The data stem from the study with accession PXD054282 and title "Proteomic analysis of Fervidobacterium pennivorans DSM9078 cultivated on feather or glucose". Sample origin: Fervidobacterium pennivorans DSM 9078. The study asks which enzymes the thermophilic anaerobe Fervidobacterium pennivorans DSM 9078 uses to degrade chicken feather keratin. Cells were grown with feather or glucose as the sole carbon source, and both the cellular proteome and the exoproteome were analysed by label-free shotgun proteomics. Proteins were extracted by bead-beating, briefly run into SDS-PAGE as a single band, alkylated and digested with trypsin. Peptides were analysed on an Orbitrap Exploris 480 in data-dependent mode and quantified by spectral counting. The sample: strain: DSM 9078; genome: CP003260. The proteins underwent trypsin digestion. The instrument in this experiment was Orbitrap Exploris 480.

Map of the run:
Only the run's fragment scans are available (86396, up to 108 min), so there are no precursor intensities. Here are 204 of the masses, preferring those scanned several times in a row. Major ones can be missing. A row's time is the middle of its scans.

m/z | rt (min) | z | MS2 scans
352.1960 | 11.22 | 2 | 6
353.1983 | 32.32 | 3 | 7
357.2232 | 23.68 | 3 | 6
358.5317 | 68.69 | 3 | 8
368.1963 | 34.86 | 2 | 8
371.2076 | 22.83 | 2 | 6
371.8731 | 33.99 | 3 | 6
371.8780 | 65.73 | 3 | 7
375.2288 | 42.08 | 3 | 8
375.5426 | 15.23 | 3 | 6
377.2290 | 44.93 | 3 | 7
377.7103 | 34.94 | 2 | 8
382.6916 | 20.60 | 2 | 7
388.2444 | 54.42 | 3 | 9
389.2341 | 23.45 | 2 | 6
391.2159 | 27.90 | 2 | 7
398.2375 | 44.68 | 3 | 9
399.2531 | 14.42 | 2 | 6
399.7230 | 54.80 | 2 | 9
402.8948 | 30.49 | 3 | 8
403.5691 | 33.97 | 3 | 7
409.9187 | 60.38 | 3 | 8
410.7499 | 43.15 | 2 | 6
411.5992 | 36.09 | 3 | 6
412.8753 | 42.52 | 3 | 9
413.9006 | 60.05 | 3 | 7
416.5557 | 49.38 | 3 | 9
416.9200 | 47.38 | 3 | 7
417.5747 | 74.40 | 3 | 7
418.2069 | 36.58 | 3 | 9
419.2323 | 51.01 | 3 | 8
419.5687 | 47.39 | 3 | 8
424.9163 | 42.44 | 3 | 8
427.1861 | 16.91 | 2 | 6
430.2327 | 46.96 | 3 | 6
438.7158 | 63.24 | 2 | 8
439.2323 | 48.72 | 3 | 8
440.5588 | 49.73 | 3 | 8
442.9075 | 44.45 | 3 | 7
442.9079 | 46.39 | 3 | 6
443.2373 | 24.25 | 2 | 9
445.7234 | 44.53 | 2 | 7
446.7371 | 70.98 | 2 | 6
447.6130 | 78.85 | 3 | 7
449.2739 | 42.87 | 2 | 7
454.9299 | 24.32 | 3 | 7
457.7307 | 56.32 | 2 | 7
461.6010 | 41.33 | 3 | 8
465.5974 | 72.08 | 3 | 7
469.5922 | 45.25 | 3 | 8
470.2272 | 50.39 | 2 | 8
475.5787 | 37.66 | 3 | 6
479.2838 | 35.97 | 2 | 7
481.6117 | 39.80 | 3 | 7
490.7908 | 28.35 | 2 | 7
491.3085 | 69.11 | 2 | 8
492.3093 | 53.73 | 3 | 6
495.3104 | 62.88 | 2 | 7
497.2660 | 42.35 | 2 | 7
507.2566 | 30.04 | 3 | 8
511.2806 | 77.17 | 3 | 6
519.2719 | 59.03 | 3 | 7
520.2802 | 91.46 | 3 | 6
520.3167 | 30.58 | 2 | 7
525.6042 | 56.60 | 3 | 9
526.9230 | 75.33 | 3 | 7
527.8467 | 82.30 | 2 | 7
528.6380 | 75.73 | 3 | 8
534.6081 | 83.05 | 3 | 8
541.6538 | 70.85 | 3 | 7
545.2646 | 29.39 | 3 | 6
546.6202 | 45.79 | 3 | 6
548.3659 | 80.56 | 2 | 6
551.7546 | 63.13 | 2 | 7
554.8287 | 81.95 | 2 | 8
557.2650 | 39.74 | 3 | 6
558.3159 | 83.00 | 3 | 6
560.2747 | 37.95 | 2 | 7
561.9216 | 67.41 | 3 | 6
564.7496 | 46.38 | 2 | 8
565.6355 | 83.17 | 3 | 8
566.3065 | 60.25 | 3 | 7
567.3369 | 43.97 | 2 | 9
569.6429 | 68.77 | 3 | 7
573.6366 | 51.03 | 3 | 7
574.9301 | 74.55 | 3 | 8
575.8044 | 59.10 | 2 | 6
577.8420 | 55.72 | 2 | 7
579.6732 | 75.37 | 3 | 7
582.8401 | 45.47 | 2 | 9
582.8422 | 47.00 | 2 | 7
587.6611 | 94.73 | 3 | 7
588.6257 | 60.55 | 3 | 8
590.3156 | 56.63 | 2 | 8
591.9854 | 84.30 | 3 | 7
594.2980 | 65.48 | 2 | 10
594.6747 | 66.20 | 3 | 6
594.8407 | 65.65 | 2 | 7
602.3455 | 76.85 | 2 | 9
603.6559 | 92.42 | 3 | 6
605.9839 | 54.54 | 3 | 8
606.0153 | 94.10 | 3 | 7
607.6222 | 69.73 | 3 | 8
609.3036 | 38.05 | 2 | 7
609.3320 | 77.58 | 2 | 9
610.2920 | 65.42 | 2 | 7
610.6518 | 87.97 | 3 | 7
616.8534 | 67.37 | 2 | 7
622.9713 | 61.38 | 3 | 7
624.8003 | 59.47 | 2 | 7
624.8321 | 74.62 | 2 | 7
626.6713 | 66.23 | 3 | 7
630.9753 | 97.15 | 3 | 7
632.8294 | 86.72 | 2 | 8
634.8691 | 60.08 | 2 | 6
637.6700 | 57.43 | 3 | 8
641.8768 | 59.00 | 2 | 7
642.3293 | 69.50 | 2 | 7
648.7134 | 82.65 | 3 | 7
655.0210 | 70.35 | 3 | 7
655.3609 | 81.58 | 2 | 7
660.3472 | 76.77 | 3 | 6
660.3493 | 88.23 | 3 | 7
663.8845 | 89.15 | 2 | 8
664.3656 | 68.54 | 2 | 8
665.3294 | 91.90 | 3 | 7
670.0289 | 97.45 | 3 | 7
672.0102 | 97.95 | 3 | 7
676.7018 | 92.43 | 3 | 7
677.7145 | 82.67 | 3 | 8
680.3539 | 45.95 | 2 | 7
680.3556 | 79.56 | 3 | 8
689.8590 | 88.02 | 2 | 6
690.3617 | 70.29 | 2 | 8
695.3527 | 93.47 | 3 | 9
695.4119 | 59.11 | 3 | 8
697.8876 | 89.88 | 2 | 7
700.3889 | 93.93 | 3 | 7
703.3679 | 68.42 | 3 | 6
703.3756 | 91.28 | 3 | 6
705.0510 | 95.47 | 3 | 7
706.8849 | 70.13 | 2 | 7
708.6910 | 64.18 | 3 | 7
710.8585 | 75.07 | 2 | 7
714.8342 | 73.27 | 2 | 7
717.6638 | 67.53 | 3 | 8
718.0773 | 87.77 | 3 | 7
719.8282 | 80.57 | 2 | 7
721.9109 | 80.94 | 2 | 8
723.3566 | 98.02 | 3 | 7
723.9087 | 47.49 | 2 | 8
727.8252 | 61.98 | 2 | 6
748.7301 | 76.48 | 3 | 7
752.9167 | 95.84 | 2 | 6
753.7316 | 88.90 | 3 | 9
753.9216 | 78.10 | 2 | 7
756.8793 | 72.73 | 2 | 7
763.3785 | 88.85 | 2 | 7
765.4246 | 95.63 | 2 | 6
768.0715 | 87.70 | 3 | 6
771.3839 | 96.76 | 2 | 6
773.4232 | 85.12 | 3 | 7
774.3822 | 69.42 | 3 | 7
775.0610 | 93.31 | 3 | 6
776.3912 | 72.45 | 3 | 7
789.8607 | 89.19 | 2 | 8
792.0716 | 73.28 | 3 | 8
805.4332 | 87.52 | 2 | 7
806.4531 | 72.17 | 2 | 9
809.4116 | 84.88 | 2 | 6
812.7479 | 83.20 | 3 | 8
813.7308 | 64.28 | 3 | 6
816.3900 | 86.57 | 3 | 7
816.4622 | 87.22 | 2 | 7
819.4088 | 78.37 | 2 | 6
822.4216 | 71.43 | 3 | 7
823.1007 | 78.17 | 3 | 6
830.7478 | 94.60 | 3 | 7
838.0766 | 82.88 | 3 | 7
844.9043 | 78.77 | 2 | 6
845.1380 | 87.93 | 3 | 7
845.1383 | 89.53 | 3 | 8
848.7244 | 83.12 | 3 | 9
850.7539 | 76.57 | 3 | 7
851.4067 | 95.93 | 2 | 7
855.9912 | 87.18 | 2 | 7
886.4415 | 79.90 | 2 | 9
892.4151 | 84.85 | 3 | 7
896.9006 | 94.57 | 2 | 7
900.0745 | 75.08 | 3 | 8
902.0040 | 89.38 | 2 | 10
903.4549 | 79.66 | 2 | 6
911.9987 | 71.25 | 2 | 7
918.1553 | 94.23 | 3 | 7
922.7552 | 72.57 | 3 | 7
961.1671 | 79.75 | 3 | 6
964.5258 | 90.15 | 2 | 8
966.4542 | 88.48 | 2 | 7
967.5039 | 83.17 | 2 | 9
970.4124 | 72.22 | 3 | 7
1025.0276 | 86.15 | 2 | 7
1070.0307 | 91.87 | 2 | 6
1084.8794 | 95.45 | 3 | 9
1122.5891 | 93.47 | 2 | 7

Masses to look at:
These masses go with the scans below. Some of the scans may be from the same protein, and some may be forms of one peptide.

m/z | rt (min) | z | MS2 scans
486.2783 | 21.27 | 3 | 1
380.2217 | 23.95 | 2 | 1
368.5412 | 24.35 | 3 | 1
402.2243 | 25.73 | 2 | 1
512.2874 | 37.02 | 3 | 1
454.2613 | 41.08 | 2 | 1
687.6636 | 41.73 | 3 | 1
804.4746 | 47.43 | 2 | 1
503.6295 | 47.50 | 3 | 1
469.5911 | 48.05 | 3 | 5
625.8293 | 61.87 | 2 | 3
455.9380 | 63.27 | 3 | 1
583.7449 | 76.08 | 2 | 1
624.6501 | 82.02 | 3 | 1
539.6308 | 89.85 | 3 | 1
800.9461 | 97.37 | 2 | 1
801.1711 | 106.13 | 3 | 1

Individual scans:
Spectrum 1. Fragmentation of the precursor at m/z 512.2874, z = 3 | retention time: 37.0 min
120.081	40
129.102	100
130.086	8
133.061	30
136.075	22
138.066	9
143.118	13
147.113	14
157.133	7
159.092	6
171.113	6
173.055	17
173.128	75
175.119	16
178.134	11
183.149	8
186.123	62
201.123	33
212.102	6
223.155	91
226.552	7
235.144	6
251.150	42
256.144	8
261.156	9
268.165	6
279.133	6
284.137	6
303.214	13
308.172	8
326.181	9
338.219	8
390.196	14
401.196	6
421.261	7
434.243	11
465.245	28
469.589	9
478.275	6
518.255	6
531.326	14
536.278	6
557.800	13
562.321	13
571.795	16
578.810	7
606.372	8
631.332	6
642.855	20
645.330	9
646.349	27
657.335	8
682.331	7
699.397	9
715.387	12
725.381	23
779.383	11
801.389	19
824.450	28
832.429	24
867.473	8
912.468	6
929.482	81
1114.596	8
Putative peptide: HIGIGKPWDLDRK [99%]
Protein: Glucose-1-phosphate adenylyltransferase (glgC, H9U9N4)
Interpreted peaks: y1 = 147.113; y2 = 303.214; y4 = 531.326; y5 = 646.349; y6 = 832.429; y7 = 929.482; y7(2+) = 465.245; y9 = 1114.596; y9(2+) = 557.800; y11(2+) = 642.855; y12(2+) = 699.397; b2 = 251.150; b3 = 308.172; b5 = 478.275; b6 = 606.372; y1-H2O = 129.102; y1-NH3 = 130.086; a2 = 223.155; imm. W = 159.092

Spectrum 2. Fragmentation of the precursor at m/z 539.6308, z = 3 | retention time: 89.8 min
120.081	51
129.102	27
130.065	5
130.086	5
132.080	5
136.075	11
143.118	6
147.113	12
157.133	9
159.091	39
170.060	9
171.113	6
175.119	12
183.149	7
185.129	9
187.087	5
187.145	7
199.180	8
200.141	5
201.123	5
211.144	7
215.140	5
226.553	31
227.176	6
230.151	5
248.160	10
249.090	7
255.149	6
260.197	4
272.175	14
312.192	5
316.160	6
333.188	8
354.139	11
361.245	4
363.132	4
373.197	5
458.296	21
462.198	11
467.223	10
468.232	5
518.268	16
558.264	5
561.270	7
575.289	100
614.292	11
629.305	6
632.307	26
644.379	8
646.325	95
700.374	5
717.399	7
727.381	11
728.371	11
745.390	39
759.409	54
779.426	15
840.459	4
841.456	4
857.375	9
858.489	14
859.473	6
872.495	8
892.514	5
Putative peptide: M[Oxidation]TNVVALILAGGQGTR [99%]
Protein: Glucose-1-phosphate adenylyltransferase (glgC, H9U9N4)
Interpreted peaks: y1 = 175.119; y3 = 333.188; y5 = 518.268; y6 = 575.289; y7 = 646.325; y8 = 759.409; y9 = 872.495; b2 = 249.090; b3 = 363.132; b4 = 462.198; b5 = 561.270; b6 = 632.307; b7 = 745.390; y3-NH3 = 316.160; y6-NH3 = 558.264; y7-NH3 = 629.305; b6-H2O = 614.292; b7-H2O = 727.381; b7-NH3 = 728.371; b8-H2O = 840.459; b8-NH3 = 841.456; a7 = 717.399; int. VA-CO = 143.118; int. AL-CO = 157.133; int. VA = 171.113; int. AL = 185.129; int. LI-CO = 199.180; int. LI = 227.176

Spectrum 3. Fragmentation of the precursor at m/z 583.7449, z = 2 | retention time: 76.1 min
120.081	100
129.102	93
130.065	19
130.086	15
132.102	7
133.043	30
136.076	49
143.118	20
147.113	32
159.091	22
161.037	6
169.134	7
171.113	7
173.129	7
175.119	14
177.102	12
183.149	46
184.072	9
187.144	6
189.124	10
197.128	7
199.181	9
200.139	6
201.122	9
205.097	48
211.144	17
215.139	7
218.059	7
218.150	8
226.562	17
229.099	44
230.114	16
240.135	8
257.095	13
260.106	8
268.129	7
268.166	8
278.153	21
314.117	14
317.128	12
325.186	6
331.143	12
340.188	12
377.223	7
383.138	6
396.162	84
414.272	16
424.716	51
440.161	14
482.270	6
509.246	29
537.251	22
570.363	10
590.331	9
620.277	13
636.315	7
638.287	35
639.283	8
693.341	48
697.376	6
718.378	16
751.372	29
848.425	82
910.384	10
Putative peptide: not identified

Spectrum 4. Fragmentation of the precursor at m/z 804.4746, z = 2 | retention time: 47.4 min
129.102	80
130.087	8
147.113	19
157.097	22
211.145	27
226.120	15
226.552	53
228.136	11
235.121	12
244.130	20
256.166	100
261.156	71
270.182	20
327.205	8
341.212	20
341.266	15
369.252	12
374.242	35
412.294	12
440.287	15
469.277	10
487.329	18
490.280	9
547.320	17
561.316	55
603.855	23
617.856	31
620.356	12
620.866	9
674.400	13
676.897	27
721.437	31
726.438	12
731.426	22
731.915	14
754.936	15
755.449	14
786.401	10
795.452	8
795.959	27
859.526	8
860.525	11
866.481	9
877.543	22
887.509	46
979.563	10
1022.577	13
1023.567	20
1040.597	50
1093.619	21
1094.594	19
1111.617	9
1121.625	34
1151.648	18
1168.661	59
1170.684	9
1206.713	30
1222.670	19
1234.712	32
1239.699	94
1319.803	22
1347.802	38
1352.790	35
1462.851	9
Putative peptide: VGVLAQYRPHLLNK [99%]
Protein: Glucose-1-phosphate adenylyltransferase (glgC, H9U9N4)
Interpreted peaks: y1 = 147.113; y2 = 261.156; y3 = 374.242; y4 = 487.329; y6 = 721.437; y7 = 877.543; y8 = 1040.597; y9 = 1168.661; y10 = 1239.699; y10(2+) = 620.356; y11 = 1352.790; y11(2+) = 676.897; y12(2+) = 726.438; y13(2+) = 754.936; b2 = 157.097; b3 = 256.166; b4 = 369.252; b5 = 440.287; b8 = 887.509; b10 = 1121.625; b10(2+) = 561.316; b11 = 1234.712; b11(2+) = 617.856; b12 = 1347.802; b12(2+) = 674.400; b13(2+) = 731.426; y1-NH3 = 130.087; y2-NH3 = 244.130; y7-NH3 = 860.525; y8-NH3 = 1023.567; y9-NH3 = 1151.648; y10-NH3 = 1222.670; a2 = 129.102; a5 = 412.294; a11 = 1206.713; a12 = 1319.803; prec-NH3(2+) = 795.959; int. LN = 228.136; int. PH = 235.121; int. GVL = 270.182

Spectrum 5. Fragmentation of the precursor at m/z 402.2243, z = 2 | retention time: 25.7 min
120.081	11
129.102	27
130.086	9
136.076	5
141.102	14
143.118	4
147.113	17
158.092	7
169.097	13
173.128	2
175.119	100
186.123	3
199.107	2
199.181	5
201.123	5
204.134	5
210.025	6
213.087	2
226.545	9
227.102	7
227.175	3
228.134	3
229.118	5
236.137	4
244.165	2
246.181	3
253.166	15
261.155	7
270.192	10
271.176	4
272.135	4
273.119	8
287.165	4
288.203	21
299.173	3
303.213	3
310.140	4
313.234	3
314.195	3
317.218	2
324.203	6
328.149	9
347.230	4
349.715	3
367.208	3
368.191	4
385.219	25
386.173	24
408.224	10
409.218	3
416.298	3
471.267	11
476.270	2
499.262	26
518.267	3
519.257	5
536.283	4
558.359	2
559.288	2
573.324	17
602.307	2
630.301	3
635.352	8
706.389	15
Putative peptide: PAVQFGGK [99%]
Protein: Glucose-1-phosphate adenylyltransferase (glgC, H9U9N4)
Interpreted peaks: y1 = 147.113; y2 = 204.134; y3 = 261.155; y4 = 408.224; y5 = 536.283; y6 = 635.352; y7 = 706.389; b2 = 169.097; y1-H2O = 129.102; y1-NH3 = 130.086; y2-H2O = 186.123; y5-NH3 = 519.257; a2 = 141.102; int. AVQ = 299.173; imm. F = 120.081

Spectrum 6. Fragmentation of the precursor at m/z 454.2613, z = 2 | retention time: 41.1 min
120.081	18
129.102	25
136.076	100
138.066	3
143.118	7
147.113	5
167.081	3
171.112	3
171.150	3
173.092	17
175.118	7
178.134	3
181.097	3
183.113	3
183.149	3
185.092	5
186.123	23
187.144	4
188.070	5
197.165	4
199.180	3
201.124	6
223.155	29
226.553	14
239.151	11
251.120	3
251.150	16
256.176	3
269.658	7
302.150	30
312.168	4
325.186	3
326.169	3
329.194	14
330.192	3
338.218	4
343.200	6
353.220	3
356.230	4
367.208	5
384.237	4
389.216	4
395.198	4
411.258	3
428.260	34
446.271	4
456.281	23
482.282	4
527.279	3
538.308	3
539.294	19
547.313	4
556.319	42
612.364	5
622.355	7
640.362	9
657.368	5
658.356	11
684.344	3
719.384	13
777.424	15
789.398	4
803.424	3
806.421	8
Putative peptide: unassigned

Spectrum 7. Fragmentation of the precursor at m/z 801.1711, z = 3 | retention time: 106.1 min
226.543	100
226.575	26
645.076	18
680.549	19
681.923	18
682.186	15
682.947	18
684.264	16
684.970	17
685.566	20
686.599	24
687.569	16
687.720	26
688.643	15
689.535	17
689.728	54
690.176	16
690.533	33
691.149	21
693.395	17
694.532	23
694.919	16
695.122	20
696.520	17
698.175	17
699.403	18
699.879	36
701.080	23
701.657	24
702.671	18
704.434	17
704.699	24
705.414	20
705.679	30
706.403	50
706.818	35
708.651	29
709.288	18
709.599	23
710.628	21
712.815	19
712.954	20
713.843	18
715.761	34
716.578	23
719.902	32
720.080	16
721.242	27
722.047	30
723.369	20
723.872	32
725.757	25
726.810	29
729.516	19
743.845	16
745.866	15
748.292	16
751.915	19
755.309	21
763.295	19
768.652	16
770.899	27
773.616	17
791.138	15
Putative peptide: no reliable match

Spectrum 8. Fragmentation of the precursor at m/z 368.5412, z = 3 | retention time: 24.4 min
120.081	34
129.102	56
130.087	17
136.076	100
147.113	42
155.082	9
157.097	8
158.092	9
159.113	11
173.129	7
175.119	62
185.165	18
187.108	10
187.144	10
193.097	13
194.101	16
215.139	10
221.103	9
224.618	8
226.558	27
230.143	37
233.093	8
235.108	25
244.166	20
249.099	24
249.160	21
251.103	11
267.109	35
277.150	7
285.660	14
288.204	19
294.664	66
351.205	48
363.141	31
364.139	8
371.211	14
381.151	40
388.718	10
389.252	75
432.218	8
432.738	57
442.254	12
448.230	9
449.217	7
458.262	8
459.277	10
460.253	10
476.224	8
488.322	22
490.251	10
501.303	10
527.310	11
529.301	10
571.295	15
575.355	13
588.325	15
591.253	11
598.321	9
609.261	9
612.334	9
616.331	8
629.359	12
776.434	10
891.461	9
Putative peptide: IVDFQEKPK [90%]
Protein: Glucose-1-phosphate adenylyltransferase (glgC, H9U9N4)
Interpreted peaks: y1 = 147.113; y2 = 244.166; y4 = 501.303; y5 = 629.359; y6 = 776.434; y6(2+) = 388.718; y7 = 891.461; y1-H2O = 129.102; y1-NH3 = 130.087; y5-NH3 = 612.334; a2 = 185.165; imm. F = 120.081

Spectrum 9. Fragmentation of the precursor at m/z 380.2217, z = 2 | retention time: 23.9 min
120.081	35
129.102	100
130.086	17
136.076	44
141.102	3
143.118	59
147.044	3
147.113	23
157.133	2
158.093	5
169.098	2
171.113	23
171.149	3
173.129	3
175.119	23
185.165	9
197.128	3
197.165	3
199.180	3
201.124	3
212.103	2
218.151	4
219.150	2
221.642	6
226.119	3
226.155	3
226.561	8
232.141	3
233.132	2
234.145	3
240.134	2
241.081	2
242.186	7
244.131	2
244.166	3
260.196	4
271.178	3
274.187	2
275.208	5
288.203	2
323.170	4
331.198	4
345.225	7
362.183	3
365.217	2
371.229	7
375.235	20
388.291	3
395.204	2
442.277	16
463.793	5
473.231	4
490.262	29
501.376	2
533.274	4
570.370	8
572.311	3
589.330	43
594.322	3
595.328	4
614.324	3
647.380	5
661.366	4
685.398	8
Putative peptide: no reliable match

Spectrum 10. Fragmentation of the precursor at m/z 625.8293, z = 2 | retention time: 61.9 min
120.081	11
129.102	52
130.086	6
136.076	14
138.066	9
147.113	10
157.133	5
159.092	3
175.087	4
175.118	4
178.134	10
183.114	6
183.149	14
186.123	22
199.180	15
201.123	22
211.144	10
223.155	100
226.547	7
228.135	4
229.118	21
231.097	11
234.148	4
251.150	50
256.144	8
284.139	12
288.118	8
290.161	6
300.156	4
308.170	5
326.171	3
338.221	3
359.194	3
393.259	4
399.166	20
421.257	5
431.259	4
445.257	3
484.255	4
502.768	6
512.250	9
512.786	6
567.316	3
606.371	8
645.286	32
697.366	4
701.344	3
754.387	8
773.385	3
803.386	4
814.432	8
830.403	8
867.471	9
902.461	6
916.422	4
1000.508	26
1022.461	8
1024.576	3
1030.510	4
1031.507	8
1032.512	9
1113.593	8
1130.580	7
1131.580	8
Relative to scan 1, the neutral mass is about 284.20 Da lighter. The peaks in common include scan 1's b2, b3 and b6. Shifted by that mass: that scan's y7 to 645.286 (y5 here), y9 to 830.403 (y7 here).
Putative peptide: HIGIGKPWDLD [99%]
Protein: Glucose-1-phosphate adenylyltransferase (glgC, H9U9N4)
Interpreted peaks: y5 = 645.286; y6 = 773.385; y7 = 830.403; y9 = 1000.508; y10 = 1113.593; b2 = 251.150; b3 = 308.170; b4 = 421.257; b6 = 606.371; b8(2+) = 445.257; b9(2+) = 502.768; y2-H2O = 229.118; b3-H2O = 290.161; a2 = 223.155; a4 = 393.259; int. GK = 186.123; int. GIG = 228.135; int. PW-CO = 256.144; int. PW = 284.139; int. PWD = 399.166; int. PWDL = 512.250; imm. W = 159.092

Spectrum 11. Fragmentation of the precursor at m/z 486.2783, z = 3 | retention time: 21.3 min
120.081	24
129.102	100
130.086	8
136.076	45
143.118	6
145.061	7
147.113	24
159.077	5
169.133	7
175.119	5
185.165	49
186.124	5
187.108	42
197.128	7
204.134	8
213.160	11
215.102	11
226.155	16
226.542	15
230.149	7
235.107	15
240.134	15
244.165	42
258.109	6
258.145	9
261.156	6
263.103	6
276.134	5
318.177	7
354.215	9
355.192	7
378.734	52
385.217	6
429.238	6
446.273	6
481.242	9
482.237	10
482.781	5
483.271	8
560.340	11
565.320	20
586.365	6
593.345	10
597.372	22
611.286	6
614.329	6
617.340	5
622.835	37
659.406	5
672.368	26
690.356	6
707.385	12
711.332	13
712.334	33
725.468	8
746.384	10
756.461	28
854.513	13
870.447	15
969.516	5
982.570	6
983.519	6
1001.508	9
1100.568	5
Relative to scan 8, this peptide measures about 353.21 Da heavier. Recurring here: that scan's y1 and y2. Moved by the same mass, divided by the ion's charge: scan 8's y4 to 854.513 (y7 here), y5 to 982.570 (y8 here), y6(2+) to 565.320 (y9(2+) here).
Putative peptide: IVDFQEKPKQPK [99%]
Protein: Glucose-1-phosphate adenylyltransferase (glgC, H9U9N4)
Interpreted peaks: y1 = 147.113; y2 = 244.165; y5 = 597.372; y6 = 725.468; y7 = 854.513; y8 = 982.570; y9(2+) = 565.320; y10(2+) = 622.835; y11(2+) = 672.368; b2 = 213.160; y1-H2O = 129.102; y1-NH3 = 130.086; y2-H2O = 226.155; y3-H2O = 354.215; y8-H2O(2+) = 482.781; y8-NH3(2+) = 483.271; a2 = 185.165; imm. F = 120.081
Probably co-isolated: SGITEYGNK/2 at m/z 484.74, with b2 = 145.061; b3 = 258.145; y2 = 261.156; y3 = 318.177; y4 = 481.242; y6 = 711.332

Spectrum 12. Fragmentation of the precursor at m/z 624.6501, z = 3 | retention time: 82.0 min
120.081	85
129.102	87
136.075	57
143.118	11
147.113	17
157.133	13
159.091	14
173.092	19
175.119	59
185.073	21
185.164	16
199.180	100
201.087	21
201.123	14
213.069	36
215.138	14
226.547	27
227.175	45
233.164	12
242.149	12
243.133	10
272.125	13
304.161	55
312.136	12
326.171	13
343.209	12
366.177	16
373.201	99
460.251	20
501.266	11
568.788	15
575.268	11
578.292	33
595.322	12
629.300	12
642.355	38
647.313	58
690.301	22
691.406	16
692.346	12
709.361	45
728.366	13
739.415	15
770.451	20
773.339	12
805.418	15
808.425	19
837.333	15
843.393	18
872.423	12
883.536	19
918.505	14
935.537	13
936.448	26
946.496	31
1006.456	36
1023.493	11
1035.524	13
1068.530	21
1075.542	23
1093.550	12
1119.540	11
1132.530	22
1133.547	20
Putative peptide: IIDFTLSNC[Carbamidomethyl]VNSGIYR [90%]
Protein: Glucose-1-phosphate adenylyltransferase (glgC, H9U9N4)
Interpreted peaks: y1 = 175.119; y5 = 595.322; y6 = 709.361; y7 = 808.425; y12(2+) = 692.346; b2 = 227.175; y5-NH3 = 578.292; a2 = 199.180; imm. F = 120.081; imm. Y = 136.075

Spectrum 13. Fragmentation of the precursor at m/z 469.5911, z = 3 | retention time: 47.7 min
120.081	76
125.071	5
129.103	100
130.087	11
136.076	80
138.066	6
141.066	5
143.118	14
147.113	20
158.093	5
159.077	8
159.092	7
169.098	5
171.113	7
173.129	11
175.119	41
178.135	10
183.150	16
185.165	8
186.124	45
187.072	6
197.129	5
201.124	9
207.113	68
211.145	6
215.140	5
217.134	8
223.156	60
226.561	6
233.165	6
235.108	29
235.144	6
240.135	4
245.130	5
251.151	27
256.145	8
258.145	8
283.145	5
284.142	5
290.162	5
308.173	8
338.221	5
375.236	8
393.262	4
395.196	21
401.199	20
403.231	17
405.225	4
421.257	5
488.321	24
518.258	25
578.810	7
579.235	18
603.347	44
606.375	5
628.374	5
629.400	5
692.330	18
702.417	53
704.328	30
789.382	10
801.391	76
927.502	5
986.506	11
Relative to scan 1, the neutral mass is about 128.09 Da lighter. Shared peaks include that scan's b2, b3 and b6. Shifted by that mass, divided by the ion's charge: that scan's y2 to 175.119 (y1 here), y4 to 403.231 (y3 here), y5 to 518.258 (y4 here), y7 to 801.391 (y6 here), y7(2+) to 401.199 (y6(2+) here).
Putative peptide: HIGIGKPWDLDR [99%]
Protein: Glucose-1-phosphate adenylyltransferase (glgC, H9U9N4)
Interpreted peaks: y1 = 175.119; y3 = 403.231; y4 = 518.258; y6 = 801.391; y6(2+) = 401.199; y8 = 986.506; y10(2+) = 578.810; b2 = 251.151; b3 = 308.173; b4 = 421.257; b6 = 606.375; y1-NH3 = 158.093; b3-H2O = 290.162; a2 = 223.156; a4 = 393.262; imm. W = 159.092

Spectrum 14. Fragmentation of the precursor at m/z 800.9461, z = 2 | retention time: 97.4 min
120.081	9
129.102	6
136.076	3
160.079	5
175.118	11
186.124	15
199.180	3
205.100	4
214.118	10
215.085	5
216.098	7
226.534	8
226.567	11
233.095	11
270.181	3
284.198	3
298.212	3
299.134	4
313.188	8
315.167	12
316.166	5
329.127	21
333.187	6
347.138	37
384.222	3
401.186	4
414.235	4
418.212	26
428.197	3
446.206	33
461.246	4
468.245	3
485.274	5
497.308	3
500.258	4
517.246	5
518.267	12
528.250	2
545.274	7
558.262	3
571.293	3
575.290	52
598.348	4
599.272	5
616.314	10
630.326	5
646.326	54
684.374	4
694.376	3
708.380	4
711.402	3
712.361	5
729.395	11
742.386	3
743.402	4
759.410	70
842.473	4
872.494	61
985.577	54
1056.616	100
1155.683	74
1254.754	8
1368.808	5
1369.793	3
Compared with scan 2, this peptide measures about 15.99 Da lighter. The peaks in common include scan 2's y1, y3, y5, y6, y7, y8 and y9. Shifted by that mass: scan 2's b2 to 233.095, b3 to 347.138, b4 to 446.206, b5 to 545.274, b6 to 616.314.
Putative peptide: MTNVVALILAGGQGTR [99%]
Protein: Glucose-1-phosphate adenylyltransferase (glgC, H9U9N4)
Interpreted peaks: y1 = 175.118; y3 = 333.187; y4 = 461.246; y5 = 518.267; y6 = 575.290; y7 = 646.326; y8 = 759.410; y9 = 872.494; y10 = 985.577; y11 = 1056.616; y12 = 1155.683; y13 = 1254.754; b2 = 233.095; b3 = 347.138; b4 = 446.206; b5 = 545.274; b6 = 616.314; b7 = 729.395; b8 = 842.473; y5-H2O = 500.258; y6-NH3 = 558.262; y8-NH3 = 742.386; b2-H2O = 215.085; b3-H2O = 329.127; b4-H2O = 428.197; b5-NH3 = 528.250; a2 = 205.100; a4 = 418.212; int. NV-CO = 186.124; int. NV = 214.118; int. TN = 216.098; int. VVA = 270.181; int. VAL = 284.198; int. ALI = 298.212; int. NVV = 313.188; int. TNV = 315.167; int. NVVA = 384.222; int. TNVV = 414.235

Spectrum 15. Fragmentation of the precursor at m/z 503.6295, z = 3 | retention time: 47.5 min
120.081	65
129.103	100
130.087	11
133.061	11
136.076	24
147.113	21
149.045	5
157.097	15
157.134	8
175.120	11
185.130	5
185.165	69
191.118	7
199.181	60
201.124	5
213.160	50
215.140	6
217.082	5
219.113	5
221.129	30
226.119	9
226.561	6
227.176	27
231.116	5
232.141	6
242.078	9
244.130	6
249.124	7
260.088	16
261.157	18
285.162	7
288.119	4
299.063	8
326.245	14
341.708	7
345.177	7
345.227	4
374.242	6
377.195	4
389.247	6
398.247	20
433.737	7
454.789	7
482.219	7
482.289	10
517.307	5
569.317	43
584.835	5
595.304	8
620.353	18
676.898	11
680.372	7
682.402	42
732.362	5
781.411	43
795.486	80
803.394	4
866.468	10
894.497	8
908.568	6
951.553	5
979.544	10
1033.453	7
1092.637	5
Against scan 4, this peptide measures about 99.07 Da lighter. Shared peaks include that scan's y1, y2, y3, y10(2+) and y11(2+). Shifted by that mass: scan 4's b3 to 157.097 (b2 here).
Putative peptide: GVLAQYRPHLLNK [85%]
Protein: Glucose-1-phosphate adenylyltransferase (glgC, H9U9N4)
Interpreted peaks: y1 = 147.113; y2 = 261.157; y3 = 374.242; y9(2+) = 584.835; y10(2+) = 620.353; y11(2+) = 676.898; b2 = 157.097; y1-NH3 = 130.087; y2-NH3 = 244.130; a2 = 129.103; imm. Y = 136.076

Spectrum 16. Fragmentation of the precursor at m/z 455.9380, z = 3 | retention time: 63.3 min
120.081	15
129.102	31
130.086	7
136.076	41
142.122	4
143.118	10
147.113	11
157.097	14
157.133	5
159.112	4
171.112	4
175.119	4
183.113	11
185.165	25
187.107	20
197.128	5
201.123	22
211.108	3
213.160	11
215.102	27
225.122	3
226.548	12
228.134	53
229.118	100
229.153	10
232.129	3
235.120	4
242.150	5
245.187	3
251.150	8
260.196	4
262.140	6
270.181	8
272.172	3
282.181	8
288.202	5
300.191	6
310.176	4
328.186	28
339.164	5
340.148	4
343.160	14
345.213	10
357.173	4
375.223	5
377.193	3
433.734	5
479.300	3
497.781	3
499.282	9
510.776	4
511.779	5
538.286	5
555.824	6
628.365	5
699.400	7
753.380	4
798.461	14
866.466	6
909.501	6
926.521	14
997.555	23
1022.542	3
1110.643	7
Relative to scan 4, the neutral mass is about 242.14 Da lighter. Shared peaks include scan 4's b2. Moved by the same mass: scan 4's y4 to 245.187 (y2 here), y6 to 479.300 (y4 here), y8 to 798.461 (y6 here), y9 to 926.521 (y7 here), y10 to 997.555 (y8 here).
Putative peptide: VGVLAQYRPHLL [99%]
Protein: Glucose-1-phosphate adenylyltransferase (glgC, H9U9N4)
Interpreted peaks: y2 = 245.187; y4 = 479.300; y6 = 798.461; y7 = 926.521; y8 = 997.555; y8(2+) = 499.282; y9 = 1110.643; y9(2+) = 555.824; b2 = 157.097; y7-NH3 = 909.501; a2 = 129.102; int. GVL = 270.181; imm. Y = 136.076

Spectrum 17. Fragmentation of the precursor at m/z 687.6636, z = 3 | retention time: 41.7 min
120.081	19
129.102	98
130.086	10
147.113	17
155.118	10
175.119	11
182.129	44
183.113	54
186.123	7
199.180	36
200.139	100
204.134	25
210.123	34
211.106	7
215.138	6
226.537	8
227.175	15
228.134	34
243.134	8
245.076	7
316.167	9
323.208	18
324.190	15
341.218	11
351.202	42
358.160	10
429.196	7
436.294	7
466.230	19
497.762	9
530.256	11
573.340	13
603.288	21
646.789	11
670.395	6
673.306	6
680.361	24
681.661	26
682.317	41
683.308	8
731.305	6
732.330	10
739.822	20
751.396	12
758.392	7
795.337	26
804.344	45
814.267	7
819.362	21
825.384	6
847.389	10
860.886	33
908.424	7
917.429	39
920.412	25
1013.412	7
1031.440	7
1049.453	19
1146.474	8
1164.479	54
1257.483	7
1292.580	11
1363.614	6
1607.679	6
Putative peptide: QVLIEDAKDETSEHDFGK [99%]
Protein: Glucose-1-phosphate adenylyltransferase (glgC, H9U9N4)
Interpreted peaks: y1 = 147.113; y2 = 204.134; y3 = 351.202; y4 = 466.230; y5 = 603.288; y6 = 732.330; y7 = 819.362; y8 = 920.412; y9 = 1049.453; y10 = 1164.479; y11 = 1292.580; y11(2+) = 646.789; y12 = 1363.614; y13(2+) = 739.822; y14 = 1607.679; y14(2+) = 804.344; y15(2+) = 860.886; y16(2+) = 917.429; b2 = 228.134; b3 = 341.218; y1-H2O = 129.102; y1-NH3 = 130.086; y2-H2O = 186.123; y6-NH3(2+) = 358.160; y9-H2O = 1031.440; y10-H2O = 1146.474; y12-H2O(2+) = 673.306; y13-NH3(2+) = 731.305; y14-H2O(2+) = 795.337; y16-H2O(2+) = 908.424; b2-H2O = 210.123; b2-NH3 = 211.106; b3-H2O = 323.208; b3-NH3 = 324.190; b4-H2O = 436.294; b6-H2O = 680.361; b7-H2O = 751.396; b9-H2O(2+) = 497.762; a2 = 200.139; prec-H2O(3+) = 681.661; int. LI-CO = 199.180; int. IE-CO = 215.138; int. LI = 227.175; int. IE = 243.134; int. ED = 245.076; int. IEDA = 429.196; imm. F = 120.081

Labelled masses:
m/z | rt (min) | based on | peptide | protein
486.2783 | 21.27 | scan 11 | IVDFQEKPKQPK | glgC
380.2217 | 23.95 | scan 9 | unlabelled | -
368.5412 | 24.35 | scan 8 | IVDFQEKPK | glgC
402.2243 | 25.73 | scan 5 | PAVQFGGK | glgC
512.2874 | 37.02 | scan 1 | HIGIGKPWDLDRK | glgC
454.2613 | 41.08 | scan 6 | unlabelled | -
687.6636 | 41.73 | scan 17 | QVLIEDAKDETSEHDFGK | glgC
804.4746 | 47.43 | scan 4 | VGVLAQYRPHLLNK | glgC
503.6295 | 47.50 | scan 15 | GVLAQYRPHLLNK | glgC
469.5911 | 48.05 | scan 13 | HIGIGKPWDLDR | glgC
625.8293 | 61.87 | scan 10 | HIGIGKPWDLD | glgC
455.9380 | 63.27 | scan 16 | VGVLAQYRPHLL | glgC
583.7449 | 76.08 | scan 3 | unlabelled | -
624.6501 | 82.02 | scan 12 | IIDFTLSNC[Carbamidomethyl]VNSGIYR | glgC
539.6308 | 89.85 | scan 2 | M[Oxidation]TNVVALILAGGQGTR | glgC
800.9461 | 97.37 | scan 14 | MTNVVALILAGGQGTR | glgC
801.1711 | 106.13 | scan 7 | unlabelled | -

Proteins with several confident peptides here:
- Scans 1, 2, 4, 5, 8, 10, 11, 12, 13, 14, 15, 16 and 17: 12 peptides of Glucose-1-phosphate adenylyltransferase (glgC, H9U9N4). These scans cover residues 1-16, 27-34, 37-79, 173-184 and 202-219 of its 415 residues.